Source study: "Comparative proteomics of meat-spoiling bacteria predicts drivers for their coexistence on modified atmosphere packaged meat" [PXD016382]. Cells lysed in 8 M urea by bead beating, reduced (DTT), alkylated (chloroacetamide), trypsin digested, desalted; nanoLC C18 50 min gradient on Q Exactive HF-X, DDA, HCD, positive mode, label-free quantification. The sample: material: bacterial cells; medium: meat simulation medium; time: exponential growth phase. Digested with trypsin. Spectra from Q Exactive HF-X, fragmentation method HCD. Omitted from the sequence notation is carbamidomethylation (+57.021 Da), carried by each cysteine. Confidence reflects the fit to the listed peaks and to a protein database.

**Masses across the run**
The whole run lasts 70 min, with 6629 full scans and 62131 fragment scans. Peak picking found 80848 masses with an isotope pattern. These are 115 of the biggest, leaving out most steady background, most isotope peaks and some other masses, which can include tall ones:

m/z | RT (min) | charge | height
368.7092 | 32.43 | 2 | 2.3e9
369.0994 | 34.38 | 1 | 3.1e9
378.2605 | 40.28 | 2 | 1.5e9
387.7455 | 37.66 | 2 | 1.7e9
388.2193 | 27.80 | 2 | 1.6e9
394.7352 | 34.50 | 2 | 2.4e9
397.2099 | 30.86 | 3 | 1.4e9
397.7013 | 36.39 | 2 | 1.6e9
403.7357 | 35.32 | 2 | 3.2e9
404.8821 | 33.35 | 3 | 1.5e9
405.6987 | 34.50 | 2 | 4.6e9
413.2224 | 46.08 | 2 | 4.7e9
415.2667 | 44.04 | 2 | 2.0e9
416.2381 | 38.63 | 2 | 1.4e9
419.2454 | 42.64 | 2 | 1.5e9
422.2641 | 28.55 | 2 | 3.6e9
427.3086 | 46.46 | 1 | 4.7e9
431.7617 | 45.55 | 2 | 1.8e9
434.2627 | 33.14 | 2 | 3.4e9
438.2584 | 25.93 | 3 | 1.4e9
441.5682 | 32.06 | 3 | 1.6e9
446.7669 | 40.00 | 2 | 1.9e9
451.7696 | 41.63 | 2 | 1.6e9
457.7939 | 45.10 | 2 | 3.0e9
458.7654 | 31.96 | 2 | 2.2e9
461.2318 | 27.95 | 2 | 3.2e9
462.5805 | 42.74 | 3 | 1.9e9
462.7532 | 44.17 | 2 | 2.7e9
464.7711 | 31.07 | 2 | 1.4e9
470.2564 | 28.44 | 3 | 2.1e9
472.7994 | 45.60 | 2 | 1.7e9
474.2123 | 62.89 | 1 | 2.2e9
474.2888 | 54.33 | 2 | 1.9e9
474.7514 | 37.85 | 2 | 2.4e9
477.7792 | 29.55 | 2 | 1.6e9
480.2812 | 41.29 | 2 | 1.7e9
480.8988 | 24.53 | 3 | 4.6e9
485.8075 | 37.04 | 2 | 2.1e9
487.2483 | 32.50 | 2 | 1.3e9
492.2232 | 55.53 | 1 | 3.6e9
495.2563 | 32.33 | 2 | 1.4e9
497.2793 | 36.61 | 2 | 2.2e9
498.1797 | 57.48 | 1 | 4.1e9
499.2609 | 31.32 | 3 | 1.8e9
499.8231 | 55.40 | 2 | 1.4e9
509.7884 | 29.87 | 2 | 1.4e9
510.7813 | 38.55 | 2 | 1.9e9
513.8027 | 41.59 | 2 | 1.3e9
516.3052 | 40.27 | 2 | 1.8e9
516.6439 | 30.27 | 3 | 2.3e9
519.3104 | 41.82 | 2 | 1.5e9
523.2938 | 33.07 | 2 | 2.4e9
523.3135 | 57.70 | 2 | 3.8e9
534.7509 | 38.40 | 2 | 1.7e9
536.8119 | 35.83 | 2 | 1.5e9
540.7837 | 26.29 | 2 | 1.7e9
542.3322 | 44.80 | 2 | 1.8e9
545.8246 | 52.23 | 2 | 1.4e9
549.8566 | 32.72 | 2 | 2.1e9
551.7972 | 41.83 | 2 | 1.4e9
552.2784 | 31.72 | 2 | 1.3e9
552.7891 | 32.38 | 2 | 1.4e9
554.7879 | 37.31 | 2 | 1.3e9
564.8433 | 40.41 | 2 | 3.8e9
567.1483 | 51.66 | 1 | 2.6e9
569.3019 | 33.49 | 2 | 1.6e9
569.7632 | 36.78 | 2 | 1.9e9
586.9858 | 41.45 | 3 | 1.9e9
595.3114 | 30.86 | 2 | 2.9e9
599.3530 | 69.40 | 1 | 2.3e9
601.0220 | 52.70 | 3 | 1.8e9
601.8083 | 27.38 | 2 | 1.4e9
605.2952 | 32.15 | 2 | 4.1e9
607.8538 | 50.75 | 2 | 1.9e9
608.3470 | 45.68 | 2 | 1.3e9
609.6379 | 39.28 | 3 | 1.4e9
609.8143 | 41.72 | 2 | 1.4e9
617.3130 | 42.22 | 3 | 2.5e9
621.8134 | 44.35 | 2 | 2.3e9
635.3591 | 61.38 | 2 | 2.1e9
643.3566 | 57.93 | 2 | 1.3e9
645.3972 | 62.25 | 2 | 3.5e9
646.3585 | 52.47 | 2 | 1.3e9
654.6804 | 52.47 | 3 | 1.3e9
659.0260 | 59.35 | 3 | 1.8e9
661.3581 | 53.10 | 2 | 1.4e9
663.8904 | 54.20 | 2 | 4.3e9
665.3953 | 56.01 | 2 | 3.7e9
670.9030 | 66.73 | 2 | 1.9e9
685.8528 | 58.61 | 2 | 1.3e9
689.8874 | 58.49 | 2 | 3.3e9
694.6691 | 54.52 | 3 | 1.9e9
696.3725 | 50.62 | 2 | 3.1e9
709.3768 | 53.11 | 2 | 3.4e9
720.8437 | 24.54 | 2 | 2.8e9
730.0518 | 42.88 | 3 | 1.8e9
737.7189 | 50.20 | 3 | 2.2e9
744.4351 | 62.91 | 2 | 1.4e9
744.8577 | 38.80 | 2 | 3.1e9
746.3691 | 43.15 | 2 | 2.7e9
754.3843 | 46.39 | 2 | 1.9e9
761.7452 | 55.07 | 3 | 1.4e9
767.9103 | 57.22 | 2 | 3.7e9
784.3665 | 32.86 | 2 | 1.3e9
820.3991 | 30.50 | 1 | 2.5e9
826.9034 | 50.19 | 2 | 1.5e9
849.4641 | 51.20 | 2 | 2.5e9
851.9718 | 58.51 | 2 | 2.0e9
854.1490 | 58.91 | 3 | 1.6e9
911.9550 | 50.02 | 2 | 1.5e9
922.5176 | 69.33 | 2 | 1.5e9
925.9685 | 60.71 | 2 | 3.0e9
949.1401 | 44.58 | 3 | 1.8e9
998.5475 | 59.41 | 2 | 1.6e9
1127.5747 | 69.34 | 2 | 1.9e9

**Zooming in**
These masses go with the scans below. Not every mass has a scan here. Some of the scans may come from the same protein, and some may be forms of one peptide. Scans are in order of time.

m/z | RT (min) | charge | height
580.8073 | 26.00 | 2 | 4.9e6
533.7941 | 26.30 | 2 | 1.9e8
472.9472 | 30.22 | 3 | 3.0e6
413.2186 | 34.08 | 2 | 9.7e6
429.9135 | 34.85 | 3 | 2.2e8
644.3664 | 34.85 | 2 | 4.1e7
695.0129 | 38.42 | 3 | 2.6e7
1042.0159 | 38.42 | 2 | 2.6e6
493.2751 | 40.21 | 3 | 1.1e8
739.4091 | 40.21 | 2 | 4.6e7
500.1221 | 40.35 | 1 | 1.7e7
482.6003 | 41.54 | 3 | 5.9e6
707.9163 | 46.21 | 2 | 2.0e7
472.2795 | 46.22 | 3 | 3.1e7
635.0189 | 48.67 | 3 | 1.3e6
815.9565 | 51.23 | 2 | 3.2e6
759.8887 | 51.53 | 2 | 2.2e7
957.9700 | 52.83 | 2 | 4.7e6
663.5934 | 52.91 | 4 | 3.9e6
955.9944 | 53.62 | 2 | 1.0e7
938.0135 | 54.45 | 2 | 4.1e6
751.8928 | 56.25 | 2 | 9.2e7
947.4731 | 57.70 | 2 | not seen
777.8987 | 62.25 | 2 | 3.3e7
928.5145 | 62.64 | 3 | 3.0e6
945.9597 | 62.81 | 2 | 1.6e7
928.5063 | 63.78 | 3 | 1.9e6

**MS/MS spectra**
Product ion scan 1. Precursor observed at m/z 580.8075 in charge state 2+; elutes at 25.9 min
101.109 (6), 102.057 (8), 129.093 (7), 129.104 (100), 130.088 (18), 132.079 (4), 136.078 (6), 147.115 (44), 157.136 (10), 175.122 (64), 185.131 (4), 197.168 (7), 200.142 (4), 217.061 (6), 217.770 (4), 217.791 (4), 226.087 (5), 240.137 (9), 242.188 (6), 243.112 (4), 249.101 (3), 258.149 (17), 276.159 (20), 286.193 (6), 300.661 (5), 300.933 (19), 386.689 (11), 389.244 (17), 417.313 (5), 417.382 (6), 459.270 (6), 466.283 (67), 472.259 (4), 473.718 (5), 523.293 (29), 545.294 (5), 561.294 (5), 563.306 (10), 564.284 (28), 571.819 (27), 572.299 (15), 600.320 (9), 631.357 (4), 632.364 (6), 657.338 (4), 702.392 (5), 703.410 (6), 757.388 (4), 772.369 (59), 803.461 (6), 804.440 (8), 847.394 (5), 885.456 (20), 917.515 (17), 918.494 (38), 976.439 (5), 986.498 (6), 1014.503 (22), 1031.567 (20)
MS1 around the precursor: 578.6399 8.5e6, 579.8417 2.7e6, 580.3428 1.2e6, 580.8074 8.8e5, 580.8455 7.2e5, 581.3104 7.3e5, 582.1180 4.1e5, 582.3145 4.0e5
Marked peaks:
mz,ion
147.12,y1
276.16,y2
389.24,y3
561.29,y5
523.29,y9++
472.26,b4
600.32,b5
300.66,b5++
657.34,b6
772.37,b7
386.69,b7++
885.46,b8
1014.50,b9
129.10,y1-H2O
130.09,y1-NH3
258.15,y2-H2O
986.50,a9
572.30,parent-NH3++
101.11,imm K
102.06,imm E
Sequence: DRTVQGDIEK (firm)
Protein: tRNA pseudouridine synthase A (truA, A0AAW9JSE9)

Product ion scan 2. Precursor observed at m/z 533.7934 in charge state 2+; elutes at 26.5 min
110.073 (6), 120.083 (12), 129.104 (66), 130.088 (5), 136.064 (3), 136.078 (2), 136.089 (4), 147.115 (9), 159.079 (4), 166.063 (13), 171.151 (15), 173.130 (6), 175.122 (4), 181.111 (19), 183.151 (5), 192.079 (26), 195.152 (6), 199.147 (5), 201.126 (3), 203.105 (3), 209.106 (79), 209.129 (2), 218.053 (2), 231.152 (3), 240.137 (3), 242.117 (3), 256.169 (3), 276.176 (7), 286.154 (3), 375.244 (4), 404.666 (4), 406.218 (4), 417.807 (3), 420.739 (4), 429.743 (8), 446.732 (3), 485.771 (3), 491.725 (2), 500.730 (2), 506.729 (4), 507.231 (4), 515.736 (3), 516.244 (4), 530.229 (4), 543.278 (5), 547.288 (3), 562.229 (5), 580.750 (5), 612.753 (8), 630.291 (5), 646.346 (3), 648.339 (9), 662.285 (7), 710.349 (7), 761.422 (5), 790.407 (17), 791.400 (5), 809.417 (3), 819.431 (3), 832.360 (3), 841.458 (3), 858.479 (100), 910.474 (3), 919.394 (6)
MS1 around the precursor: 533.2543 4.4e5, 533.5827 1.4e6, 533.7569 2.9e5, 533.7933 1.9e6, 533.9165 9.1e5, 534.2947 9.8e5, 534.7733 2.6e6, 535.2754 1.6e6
Marked peaks:
mz,ion
175.12,y1
547.29,y5
648.34,y6
761.42,y7
858.48,y8
429.74,y8++
209.11,b2
446.73,b9++
841.46,y8-NH3
420.74,y8-H2O++
181.11,a2
159.08,int(TG)
110.07,imm H
Sequence: AHPLTGEVSR (good)
Protein: FMN dependent NADH:quinone oxidoreductase (azoR, A0AAW9JPA9)

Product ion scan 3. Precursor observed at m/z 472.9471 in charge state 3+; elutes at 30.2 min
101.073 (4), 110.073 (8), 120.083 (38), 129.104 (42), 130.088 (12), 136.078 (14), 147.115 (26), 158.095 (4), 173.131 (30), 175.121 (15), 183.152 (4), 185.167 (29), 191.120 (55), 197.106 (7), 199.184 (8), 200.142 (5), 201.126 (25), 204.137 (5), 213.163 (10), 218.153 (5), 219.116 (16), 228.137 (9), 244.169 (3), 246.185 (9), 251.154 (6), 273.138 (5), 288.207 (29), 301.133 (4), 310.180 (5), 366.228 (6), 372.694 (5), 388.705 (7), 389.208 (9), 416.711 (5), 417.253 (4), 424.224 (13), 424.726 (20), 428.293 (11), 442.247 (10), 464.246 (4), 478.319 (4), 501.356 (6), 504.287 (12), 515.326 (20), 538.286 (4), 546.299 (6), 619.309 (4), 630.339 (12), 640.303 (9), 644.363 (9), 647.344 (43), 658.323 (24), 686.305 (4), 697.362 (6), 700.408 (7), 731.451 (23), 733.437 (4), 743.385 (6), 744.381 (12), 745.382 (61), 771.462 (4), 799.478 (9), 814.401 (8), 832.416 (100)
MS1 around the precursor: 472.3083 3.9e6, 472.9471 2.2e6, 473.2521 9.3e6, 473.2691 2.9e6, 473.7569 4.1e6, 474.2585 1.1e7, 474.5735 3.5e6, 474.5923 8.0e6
Marked peaks:
mz,ion
147.12,y1
310.18,y2
697.36,y7
538.29,y10++
644.36,y12++
478.32,b4
504.29,b10++
129.10,y1-H2O
130.09,y1-NH3
101.07,imm Q
110.07,imm H
136.08,imm Y
Sequence: KVLHIQSSGGVYK as its M+1 isotope (good)
Protein: FMN dependent NADH:quinone oxidoreductase (azoR, A0AAW9JPA9)

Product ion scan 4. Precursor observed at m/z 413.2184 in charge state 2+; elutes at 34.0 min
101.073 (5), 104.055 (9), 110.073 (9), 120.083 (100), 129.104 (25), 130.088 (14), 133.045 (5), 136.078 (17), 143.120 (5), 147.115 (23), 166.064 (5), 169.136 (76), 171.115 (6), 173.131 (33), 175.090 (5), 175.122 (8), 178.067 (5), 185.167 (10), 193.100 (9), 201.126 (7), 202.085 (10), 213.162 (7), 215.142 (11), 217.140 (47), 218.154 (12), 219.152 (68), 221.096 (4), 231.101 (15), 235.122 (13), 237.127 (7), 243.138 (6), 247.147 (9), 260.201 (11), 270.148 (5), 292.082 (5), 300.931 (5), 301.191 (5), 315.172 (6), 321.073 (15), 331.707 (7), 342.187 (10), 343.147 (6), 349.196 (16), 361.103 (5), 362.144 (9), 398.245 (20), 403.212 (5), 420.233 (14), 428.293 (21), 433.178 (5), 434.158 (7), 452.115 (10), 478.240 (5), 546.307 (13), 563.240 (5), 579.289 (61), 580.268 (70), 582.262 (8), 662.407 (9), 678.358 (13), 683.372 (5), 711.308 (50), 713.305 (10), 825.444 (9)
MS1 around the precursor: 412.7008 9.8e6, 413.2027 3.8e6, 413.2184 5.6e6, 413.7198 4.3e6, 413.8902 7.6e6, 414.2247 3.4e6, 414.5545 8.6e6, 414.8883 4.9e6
Marked peaks:
mz,ion
147.12,y1
218.15,y2
349.20,y3
478.24,y4
579.29,y5
678.36,y6
247.15,b2
129.10,y1-H2O
130.09,y1-NH3
201.13,y2-NH3
219.15,a2
362.14,int(TEM)
433.18,int(TEMA)
104.06,imm M
120.08,imm F
Sequence: FVTEMAK (firm)
Protein: tRNA (guanine-N(7)-)-methyltransferase (trmB, A0AAW9JZK3)

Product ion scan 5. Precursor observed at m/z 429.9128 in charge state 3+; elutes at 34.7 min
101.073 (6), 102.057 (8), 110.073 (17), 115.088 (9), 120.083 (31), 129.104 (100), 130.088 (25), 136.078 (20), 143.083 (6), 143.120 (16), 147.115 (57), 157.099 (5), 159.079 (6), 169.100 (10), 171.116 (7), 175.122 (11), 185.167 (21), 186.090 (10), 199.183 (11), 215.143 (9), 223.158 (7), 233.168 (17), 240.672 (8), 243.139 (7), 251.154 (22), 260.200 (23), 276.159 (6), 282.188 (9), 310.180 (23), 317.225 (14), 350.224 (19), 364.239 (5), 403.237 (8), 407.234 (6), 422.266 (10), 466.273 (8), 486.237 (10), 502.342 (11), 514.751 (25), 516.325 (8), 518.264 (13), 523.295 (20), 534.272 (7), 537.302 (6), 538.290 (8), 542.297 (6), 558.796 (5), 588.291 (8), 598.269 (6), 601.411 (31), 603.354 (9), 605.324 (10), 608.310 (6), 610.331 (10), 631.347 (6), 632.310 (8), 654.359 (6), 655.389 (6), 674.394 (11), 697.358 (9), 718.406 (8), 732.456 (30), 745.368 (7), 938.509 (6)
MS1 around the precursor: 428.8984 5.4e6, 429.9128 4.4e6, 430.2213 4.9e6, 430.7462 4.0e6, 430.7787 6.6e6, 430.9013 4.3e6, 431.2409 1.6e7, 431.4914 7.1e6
Marked peaks:
mz,ion
147.12,y1
310.18,y2
466.27,y4
523.30,y5
610.33,y6
697.36,y7
938.51,y9
538.29,y10++
350.22,b3
129.10,y1-H2O
130.09,y1-NH3
185.17,a2
364.24,int(LHI)
101.07,imm Q
110.07,imm H
136.08,imm Y
Sequence: VLHIQSSGGVYK (firm)
Protein: FMN dependent NADH:quinone oxidoreductase (azoR, A0AAW9JPA9)
Another precursor seems to contribute: ANASILDR, 2+, precursor 430.24. Ions: y1 175.12, b2 186.09, y3 403.24, y4 516.33, y5 603.35, y6 674.39

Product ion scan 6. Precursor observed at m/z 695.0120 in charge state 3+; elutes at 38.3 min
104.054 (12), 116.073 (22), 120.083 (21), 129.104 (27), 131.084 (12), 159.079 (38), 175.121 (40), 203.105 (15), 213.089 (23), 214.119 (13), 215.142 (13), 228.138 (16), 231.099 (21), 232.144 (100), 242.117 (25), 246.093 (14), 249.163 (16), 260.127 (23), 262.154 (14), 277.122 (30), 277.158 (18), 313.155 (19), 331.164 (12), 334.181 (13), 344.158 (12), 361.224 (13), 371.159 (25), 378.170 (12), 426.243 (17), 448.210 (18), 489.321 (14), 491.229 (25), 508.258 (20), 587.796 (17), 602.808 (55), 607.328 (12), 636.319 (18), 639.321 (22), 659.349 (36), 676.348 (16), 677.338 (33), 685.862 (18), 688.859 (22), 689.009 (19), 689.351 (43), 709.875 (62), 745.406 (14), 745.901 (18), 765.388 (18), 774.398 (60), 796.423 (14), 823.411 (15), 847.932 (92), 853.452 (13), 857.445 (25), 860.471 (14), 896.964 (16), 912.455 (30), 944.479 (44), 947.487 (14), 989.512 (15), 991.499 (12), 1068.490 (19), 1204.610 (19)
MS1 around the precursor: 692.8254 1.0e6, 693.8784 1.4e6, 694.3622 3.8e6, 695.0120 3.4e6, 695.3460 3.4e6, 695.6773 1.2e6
Marked peaks:
mz,ion
175.12,y1
262.15,y2
361.22,y3
489.32,y4
860.47,y7
989.51,y8
1204.61,y10
602.81,y10++
659.35,y11++
709.88,y12++
774.40,y13++
847.93,y14++
912.46,y15++
159.08,b2
260.13,b3
765.39,y13-H2O++
242.12,b3-H2O
371.16,b4-H2O
131.08,a2
689.01,parent-H2O+++
203.11,int(TE-CO)
213.09,int(TE-H2O)
215.14,int(TL)
231.10,int(TE)
277.12,int(EF)
378.17,int(TEF)
120.08,imm F
Sequence: TGTEFETLSQEQQDKVSR (firm)
Protein: FMN dependent NADH:quinone oxidoreductase (azoR, A0AAW9JPA9)

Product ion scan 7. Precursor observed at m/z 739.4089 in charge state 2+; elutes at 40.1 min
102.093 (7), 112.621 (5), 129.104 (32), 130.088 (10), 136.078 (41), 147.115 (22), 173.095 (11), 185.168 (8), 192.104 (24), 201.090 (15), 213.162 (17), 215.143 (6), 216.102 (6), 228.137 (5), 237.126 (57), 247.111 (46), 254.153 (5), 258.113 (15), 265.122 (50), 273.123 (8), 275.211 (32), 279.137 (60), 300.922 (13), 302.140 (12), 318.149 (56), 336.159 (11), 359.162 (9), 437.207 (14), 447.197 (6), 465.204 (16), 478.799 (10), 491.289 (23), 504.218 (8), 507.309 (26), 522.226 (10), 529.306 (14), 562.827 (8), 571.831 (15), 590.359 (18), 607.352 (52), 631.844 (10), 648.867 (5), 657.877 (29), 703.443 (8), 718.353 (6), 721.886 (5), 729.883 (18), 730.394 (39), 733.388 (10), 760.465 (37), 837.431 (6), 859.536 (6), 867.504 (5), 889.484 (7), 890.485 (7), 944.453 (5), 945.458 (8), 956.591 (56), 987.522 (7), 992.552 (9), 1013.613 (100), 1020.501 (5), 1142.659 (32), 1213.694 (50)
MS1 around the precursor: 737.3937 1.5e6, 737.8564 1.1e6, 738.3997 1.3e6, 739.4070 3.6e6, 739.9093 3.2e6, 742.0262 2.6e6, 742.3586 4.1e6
Marked peaks:
mz,ion
147.12,y1
275.21,y2
491.29,y4
590.36,y5
703.44,y6
760.47,y7
859.54,y8
956.59,y9
478.80,y9++
1013.61,y10
507.31,y10++
1142.66,y11
571.83,y11++
1213.69,y12
607.35,y12++
657.88,y13++
265.12,b2
336.16,b3
465.20,b4
522.23,b5
718.35,b7
987.52,b10
129.10,y1-H2O
130.09,y1-NH3
562.83,y11-H2O++
648.87,y13-H2O++
247.11,b2-H2O
318.15,b3-H2O
447.20,b4-H2O
504.22,b5-H2O
237.13,a2
437.21,a4
173.10,int(TA)
185.17,int(LV-CO)
201.09,int(AE)
213.16,int(LV)
254.15,int(GPV)
258.11,int(AEG)
302.14,int(TAE)
359.16,int(TAEG)
136.08,imm Y
Sequence: YTAEGPVGLVTDKK (firm)
Protein: FMN dependent NADH:quinone oxidoreductase (azoR, A0AAW9JPA9)

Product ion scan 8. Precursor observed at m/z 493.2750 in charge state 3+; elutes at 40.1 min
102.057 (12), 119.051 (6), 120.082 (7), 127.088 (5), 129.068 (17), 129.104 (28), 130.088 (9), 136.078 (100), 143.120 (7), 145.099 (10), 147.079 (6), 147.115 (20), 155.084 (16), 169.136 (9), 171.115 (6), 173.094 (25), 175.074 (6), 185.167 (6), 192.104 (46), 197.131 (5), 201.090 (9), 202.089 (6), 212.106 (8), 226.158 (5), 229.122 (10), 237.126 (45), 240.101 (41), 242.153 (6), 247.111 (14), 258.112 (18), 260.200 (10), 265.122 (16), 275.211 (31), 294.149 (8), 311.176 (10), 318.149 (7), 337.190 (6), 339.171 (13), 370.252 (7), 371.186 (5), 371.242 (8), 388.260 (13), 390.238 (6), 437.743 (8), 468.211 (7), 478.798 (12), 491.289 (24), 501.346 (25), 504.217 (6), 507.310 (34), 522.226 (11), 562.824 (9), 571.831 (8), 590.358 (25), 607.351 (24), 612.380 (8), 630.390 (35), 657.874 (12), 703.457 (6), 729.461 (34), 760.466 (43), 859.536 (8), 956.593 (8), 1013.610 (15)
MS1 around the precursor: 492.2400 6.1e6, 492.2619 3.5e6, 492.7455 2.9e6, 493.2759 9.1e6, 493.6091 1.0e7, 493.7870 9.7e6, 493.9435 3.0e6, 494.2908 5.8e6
The same neutral mass as scan 7, in a different charge state and at about the same time. Recurring here: that scan's y8, y9, y9++, y10, y10++, y11++, y12++ and y13++.
Marked peaks:
mz,ion
147.12,y1
275.21,y2
390.24,y3
491.29,y4
590.36,y5
760.47,y7
859.54,y8
956.59,y9
478.80,y9++
1013.61,y10
507.31,y10++
571.83,y11++
607.35,y12++
657.87,y13++
265.12,b2
522.23,b5
129.10,y1-H2O
130.09,y1-NH3
562.82,y11-H2O++
247.11,b2-H2O
318.15,b3-H2O
504.22,b5-H2O
237.13,a2
127.09,int(GP-CO)
143.12,int(GL-CO)
145.10,int(TA-CO)
155.08,int(GP)
169.14,int(PV-CO)
171.12,int(GL)
173.09,int(TA)
197.13,int(PV)
201.09,int(AE)
240.10,int(AEG-H2O)
258.11,int(AEG)
311.18,int(GPVG)
102.06,imm E
136.08,imm Y
Sequence: YTAEGPVGLVTDKK (firm)
Protein: FMN dependent NADH:quinone oxidoreductase (azoR, A0AAW9JPA9)

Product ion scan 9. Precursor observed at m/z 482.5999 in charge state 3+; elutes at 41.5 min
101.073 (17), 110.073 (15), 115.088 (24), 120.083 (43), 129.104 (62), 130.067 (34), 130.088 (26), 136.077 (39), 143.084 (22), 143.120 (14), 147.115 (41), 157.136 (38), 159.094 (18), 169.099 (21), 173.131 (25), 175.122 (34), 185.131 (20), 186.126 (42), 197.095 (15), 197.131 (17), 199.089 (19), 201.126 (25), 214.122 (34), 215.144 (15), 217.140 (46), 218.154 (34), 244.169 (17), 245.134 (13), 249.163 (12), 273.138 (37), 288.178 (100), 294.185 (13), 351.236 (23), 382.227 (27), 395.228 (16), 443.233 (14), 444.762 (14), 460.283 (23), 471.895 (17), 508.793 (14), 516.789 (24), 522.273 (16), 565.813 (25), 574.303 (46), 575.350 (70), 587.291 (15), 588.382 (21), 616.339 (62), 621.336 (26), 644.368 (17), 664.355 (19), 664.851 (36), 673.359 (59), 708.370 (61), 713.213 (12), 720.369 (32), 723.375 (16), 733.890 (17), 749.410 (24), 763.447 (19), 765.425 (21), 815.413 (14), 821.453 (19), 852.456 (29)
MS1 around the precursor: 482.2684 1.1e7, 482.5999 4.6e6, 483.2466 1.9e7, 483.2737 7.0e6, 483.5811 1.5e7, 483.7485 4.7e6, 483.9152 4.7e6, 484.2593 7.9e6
Marked peaks:
mz,ion
175.12,y1
575.35,y4
288.18,y4++
395.23,y6++
444.76,y7++
508.79,y8++
565.81,y9++
616.34,y10++
673.36,y11++
214.12,b2
460.28,y3-H2O
664.36,y11-H2O++
664.85,y11-NH3++
197.10,b2-NH3
186.13,a2
443.23,int(TNQV)
101.07,imm Q
120.08,imm F
Sequence: VNTNQVVDPFRR as its M+1 isotope (firm)
Protein: tRNA pseudouridine synthase A (truA, A0AAW9JSE9)

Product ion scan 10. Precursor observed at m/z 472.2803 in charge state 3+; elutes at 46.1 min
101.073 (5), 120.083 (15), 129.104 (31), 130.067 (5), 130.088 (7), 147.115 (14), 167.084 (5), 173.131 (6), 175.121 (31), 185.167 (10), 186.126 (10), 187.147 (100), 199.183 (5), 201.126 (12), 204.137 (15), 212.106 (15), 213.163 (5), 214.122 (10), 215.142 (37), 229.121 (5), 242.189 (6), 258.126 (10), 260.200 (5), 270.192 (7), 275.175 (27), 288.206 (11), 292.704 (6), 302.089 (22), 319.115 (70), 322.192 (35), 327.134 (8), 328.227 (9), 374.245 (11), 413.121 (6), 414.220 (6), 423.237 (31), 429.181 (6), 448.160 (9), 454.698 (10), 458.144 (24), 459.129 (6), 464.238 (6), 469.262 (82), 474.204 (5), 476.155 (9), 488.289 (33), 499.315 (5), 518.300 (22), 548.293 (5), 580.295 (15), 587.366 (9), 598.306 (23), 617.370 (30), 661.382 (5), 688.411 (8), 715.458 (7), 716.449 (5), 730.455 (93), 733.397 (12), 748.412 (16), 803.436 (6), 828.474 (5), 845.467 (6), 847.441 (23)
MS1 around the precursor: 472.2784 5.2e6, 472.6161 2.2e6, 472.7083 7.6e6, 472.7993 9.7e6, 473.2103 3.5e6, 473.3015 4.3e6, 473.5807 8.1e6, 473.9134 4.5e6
Marked peaks:
mz,ion
147.12,y1
204.14,y2
275.18,y3
374.25,y4
488.29,y5
688.41,y7
803.44,y8
242.19,b2
499.32,b4
828.47,b7
129.10,y1-H2O
130.09,y1-NH3
186.13,y2-H2O
Sequence: LKAWIDTVNVAGK (good)
Protein: FMN dependent NADH:quinone oxidoreductase (azoR, A0AAW9JPA9)
Another precursor seems to contribute: TILVTEIR, 2+, precursor 472.80. Ions: y1 175.12, b2 215.14, y2 288.21, b3 328.23, y4 518.30, y5 617.37, y6 730.46

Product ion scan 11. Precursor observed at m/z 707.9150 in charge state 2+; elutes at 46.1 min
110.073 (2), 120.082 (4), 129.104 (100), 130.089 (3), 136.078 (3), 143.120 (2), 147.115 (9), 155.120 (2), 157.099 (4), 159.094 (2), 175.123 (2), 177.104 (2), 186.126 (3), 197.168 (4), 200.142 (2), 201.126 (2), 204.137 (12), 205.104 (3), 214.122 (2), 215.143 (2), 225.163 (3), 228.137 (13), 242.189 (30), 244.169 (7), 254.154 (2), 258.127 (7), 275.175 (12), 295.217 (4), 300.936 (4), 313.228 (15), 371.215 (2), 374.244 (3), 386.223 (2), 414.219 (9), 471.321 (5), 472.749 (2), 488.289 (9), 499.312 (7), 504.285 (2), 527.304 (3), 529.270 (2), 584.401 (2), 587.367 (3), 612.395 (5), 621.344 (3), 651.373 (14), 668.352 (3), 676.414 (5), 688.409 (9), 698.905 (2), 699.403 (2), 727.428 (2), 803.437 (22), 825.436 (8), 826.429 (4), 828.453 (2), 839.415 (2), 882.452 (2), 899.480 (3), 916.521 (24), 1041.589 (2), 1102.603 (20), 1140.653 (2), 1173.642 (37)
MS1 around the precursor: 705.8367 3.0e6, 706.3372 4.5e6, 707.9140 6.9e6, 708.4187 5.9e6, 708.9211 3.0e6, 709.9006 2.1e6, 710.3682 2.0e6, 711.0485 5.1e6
Same neutral mass as scan 10, in a different charge state and at about the same time. Shared peaks include scan 10's b4, y1, y2, y3, y4, y5, y7 and y8.
Marked peaks:
mz,ion
147.12,y1
204.14,y2
275.18,y3
374.24,y4
488.29,y5
688.41,y7
803.44,y8
916.52,y9
1102.60,y10
1173.64,y11
651.37,y12++
242.19,b2
313.23,b3
499.31,b4
612.40,b5
727.43,b6
1041.59,b9
1140.65,b10
129.10,y1-H2O
130.09,y1-NH3
186.13,y2-H2O
225.16,b2-NH3
295.22,b3-H2O
584.40,a5
698.91,parent-H2O++
699.40,parent-NH3++
200.14,int(KA)
201.13,int(TV)
214.12,int(VN)
228.14,int(VAG)
258.13,int(AW)
371.22,int(AWI)
386.22,int(KAW)
159.09,imm W
Sequence: LKAWIDTVNVAGK (firm)
Protein: FMN dependent NADH:quinone oxidoreductase (azoR, A0AAW9JPA9)

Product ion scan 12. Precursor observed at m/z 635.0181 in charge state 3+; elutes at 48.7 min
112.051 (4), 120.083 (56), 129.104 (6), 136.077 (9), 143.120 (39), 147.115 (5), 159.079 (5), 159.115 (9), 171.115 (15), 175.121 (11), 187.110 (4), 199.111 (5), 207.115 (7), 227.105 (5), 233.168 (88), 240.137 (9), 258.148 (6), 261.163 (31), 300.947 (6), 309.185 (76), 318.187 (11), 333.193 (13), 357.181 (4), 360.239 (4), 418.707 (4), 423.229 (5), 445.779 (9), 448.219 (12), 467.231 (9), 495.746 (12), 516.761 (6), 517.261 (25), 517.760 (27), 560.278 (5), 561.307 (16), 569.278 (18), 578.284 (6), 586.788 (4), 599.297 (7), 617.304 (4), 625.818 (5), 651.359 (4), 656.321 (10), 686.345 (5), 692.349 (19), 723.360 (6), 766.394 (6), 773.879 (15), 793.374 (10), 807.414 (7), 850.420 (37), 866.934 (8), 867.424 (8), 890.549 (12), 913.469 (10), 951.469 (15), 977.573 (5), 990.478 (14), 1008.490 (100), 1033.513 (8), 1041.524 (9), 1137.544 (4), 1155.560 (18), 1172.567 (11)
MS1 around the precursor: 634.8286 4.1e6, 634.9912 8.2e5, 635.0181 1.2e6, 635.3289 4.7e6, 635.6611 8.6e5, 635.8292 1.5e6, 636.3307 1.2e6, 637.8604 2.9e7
Marked peaks:
mz,ion
147.12,y1
890.55,y8
445.78,y8++
977.57,y9
599.30,b5
656.32,b6
129.10,y1-H2O
418.71,b8-H2O++
136.08,imm Y
Sequence: DRQQAGPTASPSGLYLLK as its M+1 isotope (fair)
Protein: tRNA pseudouridine synthase A (truA, A0AAW9JSE9), if the peptide is right

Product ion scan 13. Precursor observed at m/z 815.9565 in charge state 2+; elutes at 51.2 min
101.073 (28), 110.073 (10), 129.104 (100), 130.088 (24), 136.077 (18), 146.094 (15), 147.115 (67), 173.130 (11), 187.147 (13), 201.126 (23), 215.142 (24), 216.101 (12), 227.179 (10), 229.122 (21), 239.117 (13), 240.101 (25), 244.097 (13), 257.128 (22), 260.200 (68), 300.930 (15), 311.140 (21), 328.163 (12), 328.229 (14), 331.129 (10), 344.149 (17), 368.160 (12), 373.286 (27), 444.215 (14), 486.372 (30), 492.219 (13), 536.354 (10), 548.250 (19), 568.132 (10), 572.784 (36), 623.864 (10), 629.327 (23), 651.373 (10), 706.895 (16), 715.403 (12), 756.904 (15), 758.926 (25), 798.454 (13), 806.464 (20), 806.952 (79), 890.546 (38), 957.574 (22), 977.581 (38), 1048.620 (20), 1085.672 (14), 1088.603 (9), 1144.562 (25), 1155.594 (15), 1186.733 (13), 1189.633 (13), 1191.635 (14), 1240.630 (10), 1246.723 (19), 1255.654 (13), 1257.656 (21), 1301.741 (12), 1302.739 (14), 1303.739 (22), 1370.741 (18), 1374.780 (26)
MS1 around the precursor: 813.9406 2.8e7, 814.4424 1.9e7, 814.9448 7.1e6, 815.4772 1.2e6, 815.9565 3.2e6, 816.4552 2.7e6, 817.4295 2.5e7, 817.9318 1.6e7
Marked peaks:
mz,ion
147.12,y1
260.20,y2
373.29,y3
536.35,y4
890.55,y8
977.58,y9
1048.62,y10
1246.72,y12
623.86,y12++
1303.74,y13
1374.78,y14
257.13,b2
328.16,b3
129.10,y1-H2O
130.09,y1-NH3
239.12,b2-H2O
240.10,b2-NH3
311.14,b3-NH3
368.16,b4-NH3
101.07,a1
806.95,parent-H2O++
227.18,int(LL)
136.08,imm Y
Sequence: QQAGPTASPSGLYLLK (firm)
Protein: tRNA pseudouridine synthase A (truA, A0AAW9JSE9)

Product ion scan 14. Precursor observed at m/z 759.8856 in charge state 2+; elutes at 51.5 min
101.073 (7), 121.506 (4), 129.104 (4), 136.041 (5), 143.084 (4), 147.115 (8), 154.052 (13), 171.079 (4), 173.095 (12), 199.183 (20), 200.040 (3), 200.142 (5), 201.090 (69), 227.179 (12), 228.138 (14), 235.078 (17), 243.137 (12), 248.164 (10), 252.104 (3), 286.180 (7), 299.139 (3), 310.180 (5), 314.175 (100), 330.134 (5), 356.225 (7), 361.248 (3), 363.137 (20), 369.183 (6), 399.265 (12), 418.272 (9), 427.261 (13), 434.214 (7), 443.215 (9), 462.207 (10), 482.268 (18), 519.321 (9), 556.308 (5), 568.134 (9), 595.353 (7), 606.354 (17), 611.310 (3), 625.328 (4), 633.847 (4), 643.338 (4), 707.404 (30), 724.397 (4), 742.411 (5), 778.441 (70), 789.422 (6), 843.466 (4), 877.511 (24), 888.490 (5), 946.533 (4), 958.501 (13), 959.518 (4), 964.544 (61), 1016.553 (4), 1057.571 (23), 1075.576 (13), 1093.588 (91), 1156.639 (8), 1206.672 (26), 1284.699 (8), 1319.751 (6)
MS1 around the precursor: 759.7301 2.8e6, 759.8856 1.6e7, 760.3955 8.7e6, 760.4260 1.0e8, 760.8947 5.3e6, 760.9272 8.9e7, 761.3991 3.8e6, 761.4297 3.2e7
Marked peaks:
mz,ion
147.12,y1
310.18,y2
482.27,y4
595.35,y5
843.47,y7
958.50,y8
1057.57,y9
1156.64,y10
1284.70,y11
235.08,b2
363.14,b3
462.21,b4
129.10,y1-H2O
633.85,y11-H2O++
171.08,b2-CH4SO
299.14,b3-CH4SO
434.21,a4
101.07,imm Q
Sequence: SM[Oxidation]QVVDTFITAYK (good)
Protein: FMN dependent NADH:quinone oxidoreductase (azoR, A0AAW9JPA9)
Another precursor seems to contribute: AELIESVATSTGLTK, 2+, precursor 760.43. Ions: b2 201.09, y2 248.16, b3 314.18, y3 361.25, y4 418.27, b4 427.26, y5 519.32, b5 556.31, y6 606.35, b6 643.34, y7 707.40, b7 742.41, y8 778.44, y9 877.51, y10 964.54, y11 1093.59, y12 1206.67, y13 1319.75

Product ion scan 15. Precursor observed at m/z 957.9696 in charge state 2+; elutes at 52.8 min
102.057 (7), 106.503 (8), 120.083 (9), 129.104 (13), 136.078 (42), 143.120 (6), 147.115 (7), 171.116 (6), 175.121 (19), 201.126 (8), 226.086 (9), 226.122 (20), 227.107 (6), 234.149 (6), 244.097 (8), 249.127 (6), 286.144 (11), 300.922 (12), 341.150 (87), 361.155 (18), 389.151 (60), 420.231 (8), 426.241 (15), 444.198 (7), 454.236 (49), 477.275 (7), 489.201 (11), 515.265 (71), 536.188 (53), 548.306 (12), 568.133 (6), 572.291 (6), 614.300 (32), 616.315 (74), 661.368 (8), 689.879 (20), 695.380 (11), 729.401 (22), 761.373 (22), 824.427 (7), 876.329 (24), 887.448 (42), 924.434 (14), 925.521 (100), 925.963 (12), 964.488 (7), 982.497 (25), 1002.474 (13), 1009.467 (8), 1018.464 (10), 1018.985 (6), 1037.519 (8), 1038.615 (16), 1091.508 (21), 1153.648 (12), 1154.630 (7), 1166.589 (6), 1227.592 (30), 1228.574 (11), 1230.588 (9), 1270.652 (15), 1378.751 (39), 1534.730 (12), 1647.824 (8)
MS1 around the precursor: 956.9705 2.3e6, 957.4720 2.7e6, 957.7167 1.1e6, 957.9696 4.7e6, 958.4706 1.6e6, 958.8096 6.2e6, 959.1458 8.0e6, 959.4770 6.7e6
Marked peaks: none made
Sequence: unidentified

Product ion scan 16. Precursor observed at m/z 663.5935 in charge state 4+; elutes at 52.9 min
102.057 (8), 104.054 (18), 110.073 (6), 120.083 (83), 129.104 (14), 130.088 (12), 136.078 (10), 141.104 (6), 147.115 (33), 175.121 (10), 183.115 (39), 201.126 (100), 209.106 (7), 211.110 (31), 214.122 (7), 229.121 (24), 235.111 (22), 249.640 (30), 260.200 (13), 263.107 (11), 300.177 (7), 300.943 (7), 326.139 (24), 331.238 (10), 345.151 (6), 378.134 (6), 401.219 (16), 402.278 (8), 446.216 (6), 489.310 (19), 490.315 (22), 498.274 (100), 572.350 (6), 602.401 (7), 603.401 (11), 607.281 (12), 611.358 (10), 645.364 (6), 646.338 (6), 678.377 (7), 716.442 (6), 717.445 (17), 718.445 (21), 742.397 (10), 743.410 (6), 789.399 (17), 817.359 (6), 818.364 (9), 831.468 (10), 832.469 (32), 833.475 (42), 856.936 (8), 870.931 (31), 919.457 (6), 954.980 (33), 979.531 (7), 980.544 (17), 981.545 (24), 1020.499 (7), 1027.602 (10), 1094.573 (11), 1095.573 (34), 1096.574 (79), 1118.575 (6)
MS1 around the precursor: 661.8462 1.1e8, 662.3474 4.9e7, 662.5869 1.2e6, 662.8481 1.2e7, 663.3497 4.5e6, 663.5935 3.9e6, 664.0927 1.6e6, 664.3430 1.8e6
Marked peaks:
mz,ion
175.12,y1
401.22,y3
498.27,y4
249.64,y4++
611.36,y5
742.40,y6
789.40,b15++
870.93,b16++
919.46,b17++
954.98,b18++
1020.50,b19++
102.06,imm E
104.05,imm M
110.07,imm H
136.08,imm Y
Sequence: TDAGVHALGQVIHYDYPAMIPPER as its M+1 isotope (good)
Protein: tRNA pseudouridine synthase A (truA, A0AAW9JSE9)

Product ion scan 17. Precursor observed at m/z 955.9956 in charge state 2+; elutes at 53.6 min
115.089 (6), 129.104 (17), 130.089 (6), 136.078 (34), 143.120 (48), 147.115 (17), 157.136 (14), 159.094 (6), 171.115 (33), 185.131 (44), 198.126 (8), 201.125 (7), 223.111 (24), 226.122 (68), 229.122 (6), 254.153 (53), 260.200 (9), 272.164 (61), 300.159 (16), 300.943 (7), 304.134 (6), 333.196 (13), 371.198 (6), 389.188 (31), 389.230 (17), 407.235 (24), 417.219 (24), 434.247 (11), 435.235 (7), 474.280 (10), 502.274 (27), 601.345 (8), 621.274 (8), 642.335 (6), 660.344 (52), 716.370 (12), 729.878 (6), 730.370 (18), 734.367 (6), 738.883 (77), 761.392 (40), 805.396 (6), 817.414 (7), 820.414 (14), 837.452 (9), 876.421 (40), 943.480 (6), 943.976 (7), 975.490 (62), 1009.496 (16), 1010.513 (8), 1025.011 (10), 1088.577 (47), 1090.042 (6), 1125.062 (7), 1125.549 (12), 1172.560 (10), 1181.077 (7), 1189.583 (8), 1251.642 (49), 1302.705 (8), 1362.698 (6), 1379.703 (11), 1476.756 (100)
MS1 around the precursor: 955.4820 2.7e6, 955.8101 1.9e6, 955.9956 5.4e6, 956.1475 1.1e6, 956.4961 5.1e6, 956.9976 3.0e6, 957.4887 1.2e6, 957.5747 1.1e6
Marked peaks:
mz,ion
147.12,y1
333.20,y2
434.25,y3
761.39,y6
876.42,y7
975.49,y8
1088.58,y9
1379.70,y11
1476.76,y12
738.88,y12++
820.41,y13++
185.13,b2
272.16,b3
660.34,b6
1251.64,b11
129.10,y1-H2O
130.09,y1-NH3
729.88,y12-H2O++
730.37,y12-NH3++
254.15,b3-H2O
417.22,b4-H2O
642.34,b6-H2O
805.40,b7-H2O
157.14,a2
198.13,int(PQ-CO)
226.12,int(PQ)
389.19,int(YPQ)
502.27,int(PQYI)
601.35,int(PQYIV)
716.37,int(PQYIVD)
136.08,imm Y
159.09,imm W
Sequence: IASYPQYIVDTPETWK (firm)
Protein: tRNA (guanine-N(7)-)-methyltransferase (trmB, A0AAW9JZK3)

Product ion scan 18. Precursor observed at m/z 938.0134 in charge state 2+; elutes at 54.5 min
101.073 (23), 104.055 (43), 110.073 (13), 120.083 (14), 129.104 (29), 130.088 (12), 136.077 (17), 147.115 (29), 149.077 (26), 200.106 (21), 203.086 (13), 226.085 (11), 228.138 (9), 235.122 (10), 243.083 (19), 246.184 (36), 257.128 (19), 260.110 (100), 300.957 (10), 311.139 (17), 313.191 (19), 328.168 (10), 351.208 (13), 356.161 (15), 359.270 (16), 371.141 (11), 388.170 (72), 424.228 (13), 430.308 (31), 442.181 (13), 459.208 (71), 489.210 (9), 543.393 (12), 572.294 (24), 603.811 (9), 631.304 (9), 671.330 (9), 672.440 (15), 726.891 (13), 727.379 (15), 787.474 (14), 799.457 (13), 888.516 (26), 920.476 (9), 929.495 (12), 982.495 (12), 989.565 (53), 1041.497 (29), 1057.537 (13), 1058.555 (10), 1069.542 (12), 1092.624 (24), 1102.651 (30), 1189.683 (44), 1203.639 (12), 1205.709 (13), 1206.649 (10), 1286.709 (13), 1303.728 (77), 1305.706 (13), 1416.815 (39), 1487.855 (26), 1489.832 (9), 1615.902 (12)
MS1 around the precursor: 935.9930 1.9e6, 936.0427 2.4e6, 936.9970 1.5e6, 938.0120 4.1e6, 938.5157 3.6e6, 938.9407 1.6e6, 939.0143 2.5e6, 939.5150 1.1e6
Marked peaks:
mz,ion
147.12,y1
246.18,y2
359.27,y3
430.31,y4
543.39,y5
672.44,y6
787.47,y7
888.52,y8
989.57,y9
1102.65,y10
1189.68,y11
1303.73,y12
1416.82,y13
1487.86,y14
1615.90,y15
260.11,b2
388.17,b3
459.21,b4
572.29,b5
129.10,y1-H2O
130.09,y1-NH3
1286.71,y12-NH3
799.46,y15-H2O++
243.08,b2-NH3
371.14,b3-NH3
442.18,b4-NH3
929.50,parent-NH3++
200.11,int(QA)
228.14,int(LN)
257.13,int(QQ)
313.19,int(QAL)
328.17,int(QQA)
101.07,imm Q
104.06,imm M
Sequence: MQQALNSLTTDEIAIVK (firm)
Protein: tRNA pseudouridine synthase A (truA, A0AAW9JSE9)

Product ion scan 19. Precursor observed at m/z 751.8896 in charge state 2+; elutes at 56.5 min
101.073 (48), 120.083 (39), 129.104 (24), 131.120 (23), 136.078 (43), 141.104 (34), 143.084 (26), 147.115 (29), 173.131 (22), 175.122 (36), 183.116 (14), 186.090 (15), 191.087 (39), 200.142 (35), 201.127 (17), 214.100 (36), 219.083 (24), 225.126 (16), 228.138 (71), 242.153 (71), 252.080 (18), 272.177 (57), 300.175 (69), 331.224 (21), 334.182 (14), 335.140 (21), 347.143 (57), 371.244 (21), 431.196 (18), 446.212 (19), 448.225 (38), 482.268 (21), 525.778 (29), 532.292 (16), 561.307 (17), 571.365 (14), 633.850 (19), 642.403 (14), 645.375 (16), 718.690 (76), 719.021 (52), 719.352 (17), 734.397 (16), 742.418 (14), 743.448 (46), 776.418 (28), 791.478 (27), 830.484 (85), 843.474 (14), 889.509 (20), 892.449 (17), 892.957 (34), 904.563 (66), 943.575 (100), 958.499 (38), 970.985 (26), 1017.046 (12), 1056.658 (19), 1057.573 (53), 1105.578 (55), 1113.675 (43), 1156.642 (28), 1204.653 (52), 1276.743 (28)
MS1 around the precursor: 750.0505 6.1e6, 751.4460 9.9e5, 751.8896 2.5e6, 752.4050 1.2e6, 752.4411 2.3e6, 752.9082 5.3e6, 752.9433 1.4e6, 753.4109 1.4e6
Compared with scan 14, the neutral mass is about 15.99 Da lighter. The peaks in common include scan 14's y1, y4, y7, y8, y9 and y10. Shifted by that mass: that scan's b2 to 219.08, b3 to 347.14, b4 to 446.21.
Marked peaks:
mz,ion
147.12,y1
482.27,y4
742.42,y6
843.47,y7
958.50,y8
1057.57,y9
1156.64,y10
219.08,b2
347.14,b3
446.21,b4
129.10,y1-H2O
633.85,y11-H2O++
191.09,a2
101.07,imm Q
120.08,imm F
136.08,imm Y
Sequence: SMQVVDTFITAYK (firm)
Protein: FMN dependent NADH:quinone oxidoreductase (azoR, A0AAW9JPA9)
Another precursor seems to contribute: INYGILSTASIVPR, 2+, precursor 752.44. Ions: y1 175.12, b2 228.14, y2 272.18, y3 371.24, b4 448.23, b5 561.31, y5 571.37, y6 642.40, y7 743.45, y8 830.48, y9 943.58, y10 1056.66, y11 1113.68, y12 1276.74

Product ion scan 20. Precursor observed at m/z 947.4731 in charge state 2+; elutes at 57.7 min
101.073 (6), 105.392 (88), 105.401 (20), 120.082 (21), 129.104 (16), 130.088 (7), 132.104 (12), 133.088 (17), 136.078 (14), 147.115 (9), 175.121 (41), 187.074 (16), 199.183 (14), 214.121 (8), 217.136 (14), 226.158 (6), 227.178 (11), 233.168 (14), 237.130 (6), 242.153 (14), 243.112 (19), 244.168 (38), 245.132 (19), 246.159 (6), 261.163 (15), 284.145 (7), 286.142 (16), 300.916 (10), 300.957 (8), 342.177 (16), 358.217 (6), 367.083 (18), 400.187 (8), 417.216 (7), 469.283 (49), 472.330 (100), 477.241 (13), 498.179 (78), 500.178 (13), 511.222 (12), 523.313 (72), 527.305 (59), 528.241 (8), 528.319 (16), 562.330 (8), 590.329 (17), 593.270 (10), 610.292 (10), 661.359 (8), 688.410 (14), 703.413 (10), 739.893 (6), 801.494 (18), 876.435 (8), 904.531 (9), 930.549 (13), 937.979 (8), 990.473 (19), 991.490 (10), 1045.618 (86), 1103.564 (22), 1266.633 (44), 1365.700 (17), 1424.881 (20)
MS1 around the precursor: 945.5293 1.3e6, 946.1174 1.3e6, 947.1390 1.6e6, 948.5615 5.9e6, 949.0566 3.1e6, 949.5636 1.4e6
Marked peaks:
mz,ion
147.12,y1
244.17,y2
527.31,y4
876.44,y7
990.47,y8
1103.56,y9
1266.63,y10
1365.70,y11
187.07,b2
286.14,b3
400.19,b4
528.24,b5
129.10,y1-H2O
130.09,y1-NH3
226.16,y2-H2O
511.22,b5-NH3
610.29,b6-NH3
101.07,imm Q
120.08,imm F
136.08,imm Y
Sequence: GEVNQVYLNFSDPWPK as its M+1 isotope (firm)
Protein: tRNA (guanine-N(7)-)-methyltransferase (trmB, A0AAW9JZK3)

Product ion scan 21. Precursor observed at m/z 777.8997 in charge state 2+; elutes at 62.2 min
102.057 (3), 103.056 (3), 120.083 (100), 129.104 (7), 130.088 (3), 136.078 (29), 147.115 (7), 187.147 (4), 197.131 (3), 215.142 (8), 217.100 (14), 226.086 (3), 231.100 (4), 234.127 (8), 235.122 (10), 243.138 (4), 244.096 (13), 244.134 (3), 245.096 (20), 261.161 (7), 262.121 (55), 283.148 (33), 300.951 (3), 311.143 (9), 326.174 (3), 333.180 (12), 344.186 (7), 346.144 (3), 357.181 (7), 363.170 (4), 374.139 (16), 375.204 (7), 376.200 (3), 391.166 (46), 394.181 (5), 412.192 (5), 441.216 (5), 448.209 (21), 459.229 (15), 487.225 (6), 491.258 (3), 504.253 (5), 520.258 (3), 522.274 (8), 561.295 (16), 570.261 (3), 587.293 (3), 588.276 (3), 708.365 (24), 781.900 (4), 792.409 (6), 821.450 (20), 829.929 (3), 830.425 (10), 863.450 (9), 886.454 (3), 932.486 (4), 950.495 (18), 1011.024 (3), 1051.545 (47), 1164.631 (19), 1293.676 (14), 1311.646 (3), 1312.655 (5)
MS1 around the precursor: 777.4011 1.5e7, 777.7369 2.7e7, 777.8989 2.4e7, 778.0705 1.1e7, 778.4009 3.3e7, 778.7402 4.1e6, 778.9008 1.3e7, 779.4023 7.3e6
Marked peaks:
mz,ion
147.12,y1
333.18,y3
448.21,y4
561.30,y5
708.37,y6
821.45,y7
950.50,y8
1051.55,y9
1164.63,y10
1293.68,y11
262.12,b2
391.17,b3
504.25,b4
129.10,y1-H2O
130.09,y1-NH3
244.13,y2-H2O
932.49,y8-H2O
245.10,b2-NH3
374.14,b3-NH3
487.23,b4-NH3
587.29,b5-H2O
588.28,b5-NH3
234.13,a2
363.17,a3
187.15,int(LT-CO)
197.13,int(LT-H2O)
215.14,int(LT)
226.09,int(NE-H2O)
231.10,int(TE)
243.14,int(EL)
244.10,int(NE)
261.16,int(LF)
326.17,int(ELT-H2O)
344.19,int(ELT)
357.18,int(NEL)
491.26,int(TELF)
102.06,imm E
120.08,imm F
Sequence: FNELTELFLDADK (firm)
Protein: FMN dependent NADH:quinone oxidoreductase (azoR, A0AAW9JPA9)

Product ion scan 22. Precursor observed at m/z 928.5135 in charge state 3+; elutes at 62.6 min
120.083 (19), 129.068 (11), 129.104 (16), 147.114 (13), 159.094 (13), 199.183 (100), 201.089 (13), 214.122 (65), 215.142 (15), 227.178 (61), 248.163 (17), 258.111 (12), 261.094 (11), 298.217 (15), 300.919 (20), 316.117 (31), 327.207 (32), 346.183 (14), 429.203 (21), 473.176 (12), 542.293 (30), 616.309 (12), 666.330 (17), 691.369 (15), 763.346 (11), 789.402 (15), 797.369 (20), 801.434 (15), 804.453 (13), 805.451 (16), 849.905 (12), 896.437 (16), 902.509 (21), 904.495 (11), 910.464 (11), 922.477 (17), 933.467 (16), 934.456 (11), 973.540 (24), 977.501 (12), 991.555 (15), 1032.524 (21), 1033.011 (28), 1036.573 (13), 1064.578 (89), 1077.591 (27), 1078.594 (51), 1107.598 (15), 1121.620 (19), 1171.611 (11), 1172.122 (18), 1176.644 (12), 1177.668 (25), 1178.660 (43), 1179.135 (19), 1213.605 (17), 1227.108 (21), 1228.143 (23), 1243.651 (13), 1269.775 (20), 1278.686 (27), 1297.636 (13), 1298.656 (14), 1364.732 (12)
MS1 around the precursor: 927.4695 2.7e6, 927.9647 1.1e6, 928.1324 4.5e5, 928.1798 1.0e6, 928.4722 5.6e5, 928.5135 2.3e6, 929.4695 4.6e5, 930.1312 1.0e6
Marked peaks:
mz,ion
147.11,y1
1213.61,y11
1064.58,y19++
1278.69,y23++
227.18,b2
298.22,b3
542.29,b5
1107.60,b10
991.56,b19++
129.10,y1-H2O
1172.12,b22-NH3++
199.18,a2
316.12,int(AED)
429.20,int(IAED)
120.08,imm F
Sequence: LIAEDLPNLQLLHVNGGALSQYFEK as its M+1 isotope (fair)
Protein: tRNA (guanine-N(7)-)-methyltransferase (trmB, A0AAW9JZK3), if the peptide is right

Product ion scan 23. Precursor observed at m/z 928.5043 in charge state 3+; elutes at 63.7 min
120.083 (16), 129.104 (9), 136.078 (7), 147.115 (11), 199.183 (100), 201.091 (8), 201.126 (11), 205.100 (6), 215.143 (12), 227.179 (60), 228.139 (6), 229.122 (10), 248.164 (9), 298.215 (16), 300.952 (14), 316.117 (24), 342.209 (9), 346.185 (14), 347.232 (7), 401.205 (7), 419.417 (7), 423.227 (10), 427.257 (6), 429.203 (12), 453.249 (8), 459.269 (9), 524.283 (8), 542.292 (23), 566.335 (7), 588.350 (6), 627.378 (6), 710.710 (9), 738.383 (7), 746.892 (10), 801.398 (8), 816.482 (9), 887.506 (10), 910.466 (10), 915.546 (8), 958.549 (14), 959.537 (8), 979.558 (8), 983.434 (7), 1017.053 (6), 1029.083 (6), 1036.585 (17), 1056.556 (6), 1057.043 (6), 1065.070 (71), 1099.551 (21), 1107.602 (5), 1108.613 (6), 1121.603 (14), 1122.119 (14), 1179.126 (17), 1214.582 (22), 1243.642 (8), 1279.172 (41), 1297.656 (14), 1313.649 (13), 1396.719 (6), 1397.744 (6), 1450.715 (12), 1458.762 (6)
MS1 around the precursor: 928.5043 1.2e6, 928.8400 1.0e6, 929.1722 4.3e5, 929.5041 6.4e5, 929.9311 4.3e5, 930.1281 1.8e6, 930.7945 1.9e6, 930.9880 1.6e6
Marked peaks:
mz,ion
147.12,y1
423.23,y3
801.40,y6
401.21,y6++
1099.55,y10
1214.58,y11
1313.65,y12
1450.72,y13
1065.07,y19++
1121.60,y20++
1179.13,y21++
1243.64,y22++
1279.17,y23++
227.18,b2
298.22,b3
427.26,b4
542.29,b5
979.56,b9
1107.60,b10
129.10,y1-H2O
1056.56,y19-NH3++
524.28,b5-H2O
199.18,a2
201.09,int(AE)
201.13,int(LS)
228.14,int(NL)
229.12,int(DL)
316.12,int(AED)
429.20,int(IAED)
453.25,int(PNLQ)
566.34,int(PNLQL)
120.08,imm F
136.08,imm Y
1108.61,b10 iso1
Sequence: LIAEDLPNLQLLHVN[Deamidated]GGALSQYFEK (firm)
Protein: tRNA (guanine-N(7)-)-methyltransferase (trmB, A0AAW9JZK3)

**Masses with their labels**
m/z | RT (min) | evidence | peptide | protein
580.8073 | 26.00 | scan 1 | DRTVQGDIEK | truA
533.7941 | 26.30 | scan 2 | AHPLTGEVSR | azoR
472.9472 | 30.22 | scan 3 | KVLHIQSSGGVYK as its M+1 isotope | azoR
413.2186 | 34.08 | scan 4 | FVTEMAK | trmB
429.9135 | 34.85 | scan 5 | VLHIQSSGGVYK | azoR
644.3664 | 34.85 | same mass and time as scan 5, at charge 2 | VLHIQSSGGVYK | azoR
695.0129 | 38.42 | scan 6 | TGTEFETLSQEQQDKVSR | azoR
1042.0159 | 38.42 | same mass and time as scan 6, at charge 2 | TGTEFETLSQEQQDKVSR | azoR
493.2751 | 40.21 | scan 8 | YTAEGPVGLVTDKK | azoR
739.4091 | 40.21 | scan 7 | YTAEGPVGLVTDKK | azoR
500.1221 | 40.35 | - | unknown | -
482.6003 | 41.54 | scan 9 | VNTNQVVDPFRR as its M+1 isotope | truA
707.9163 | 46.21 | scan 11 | LKAWIDTVNVAGK | azoR
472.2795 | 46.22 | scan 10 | LKAWIDTVNVAGK | azoR
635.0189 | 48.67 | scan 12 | DRQQAGPTASPSGLYLLK as its M+1 isotope (uncertain) | truA, if the peptide is right
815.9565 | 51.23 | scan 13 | QQAGPTASPSGLYLLK | truA
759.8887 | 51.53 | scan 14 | SM[Oxidation]QVVDTFITAYK | azoR
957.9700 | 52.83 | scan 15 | unknown | -
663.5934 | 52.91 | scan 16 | TDAGVHALGQVIHYDYPAMIPPER as its M+1 isotope | truA
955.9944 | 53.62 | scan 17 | IASYPQYIVDTPETWK | trmB
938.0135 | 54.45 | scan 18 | MQQALNSLTTDEIAIVK | truA
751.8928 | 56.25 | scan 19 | SMQVVDTFITAYK | azoR
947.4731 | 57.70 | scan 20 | GEVNQVYLNFSDPWPK as its M+1 isotope | trmB
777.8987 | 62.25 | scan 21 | FNELTELFLDADK | azoR
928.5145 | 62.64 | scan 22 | LIAEDLPNLQLLHVNGGALSQYFEK as its M+1 isotope (uncertain) | trmB, if the peptide is right
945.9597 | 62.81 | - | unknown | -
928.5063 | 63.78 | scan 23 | LIAEDLPNLQLLHVN[Deamidated]GGALSQYFEK | trmB

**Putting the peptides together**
- Scans 1, 9, 13, 16 and 18: 5 peptides of tRNA pseudouridine synthase A (truA, A0AAW9JSE9). These scans cover residues 26-35, 54-94, 117-128 and 231-246 of its 272 residues. Scan 12 may belong here too.
- Scans 2, 3, 5, 6, 7, 8, 10, 11, 14, 19 and 21: 8 peptides of FMN dependent NADH:quinone oxidoreductase (azoR, A0AAW9JPA9). These scans cover residues 9-31, 65-95, 111-123 and 127-152 of its 206 residues.
- Scans 4, 17, 20 and 23: 4 peptides of tRNA (guanine-N(7)-)-methyltransferase (trmB, A0AAW9JZK3). These scans cover residues 13-28, 52-58 and 82-122 of its 214 residues. Scan 22 may belong here too.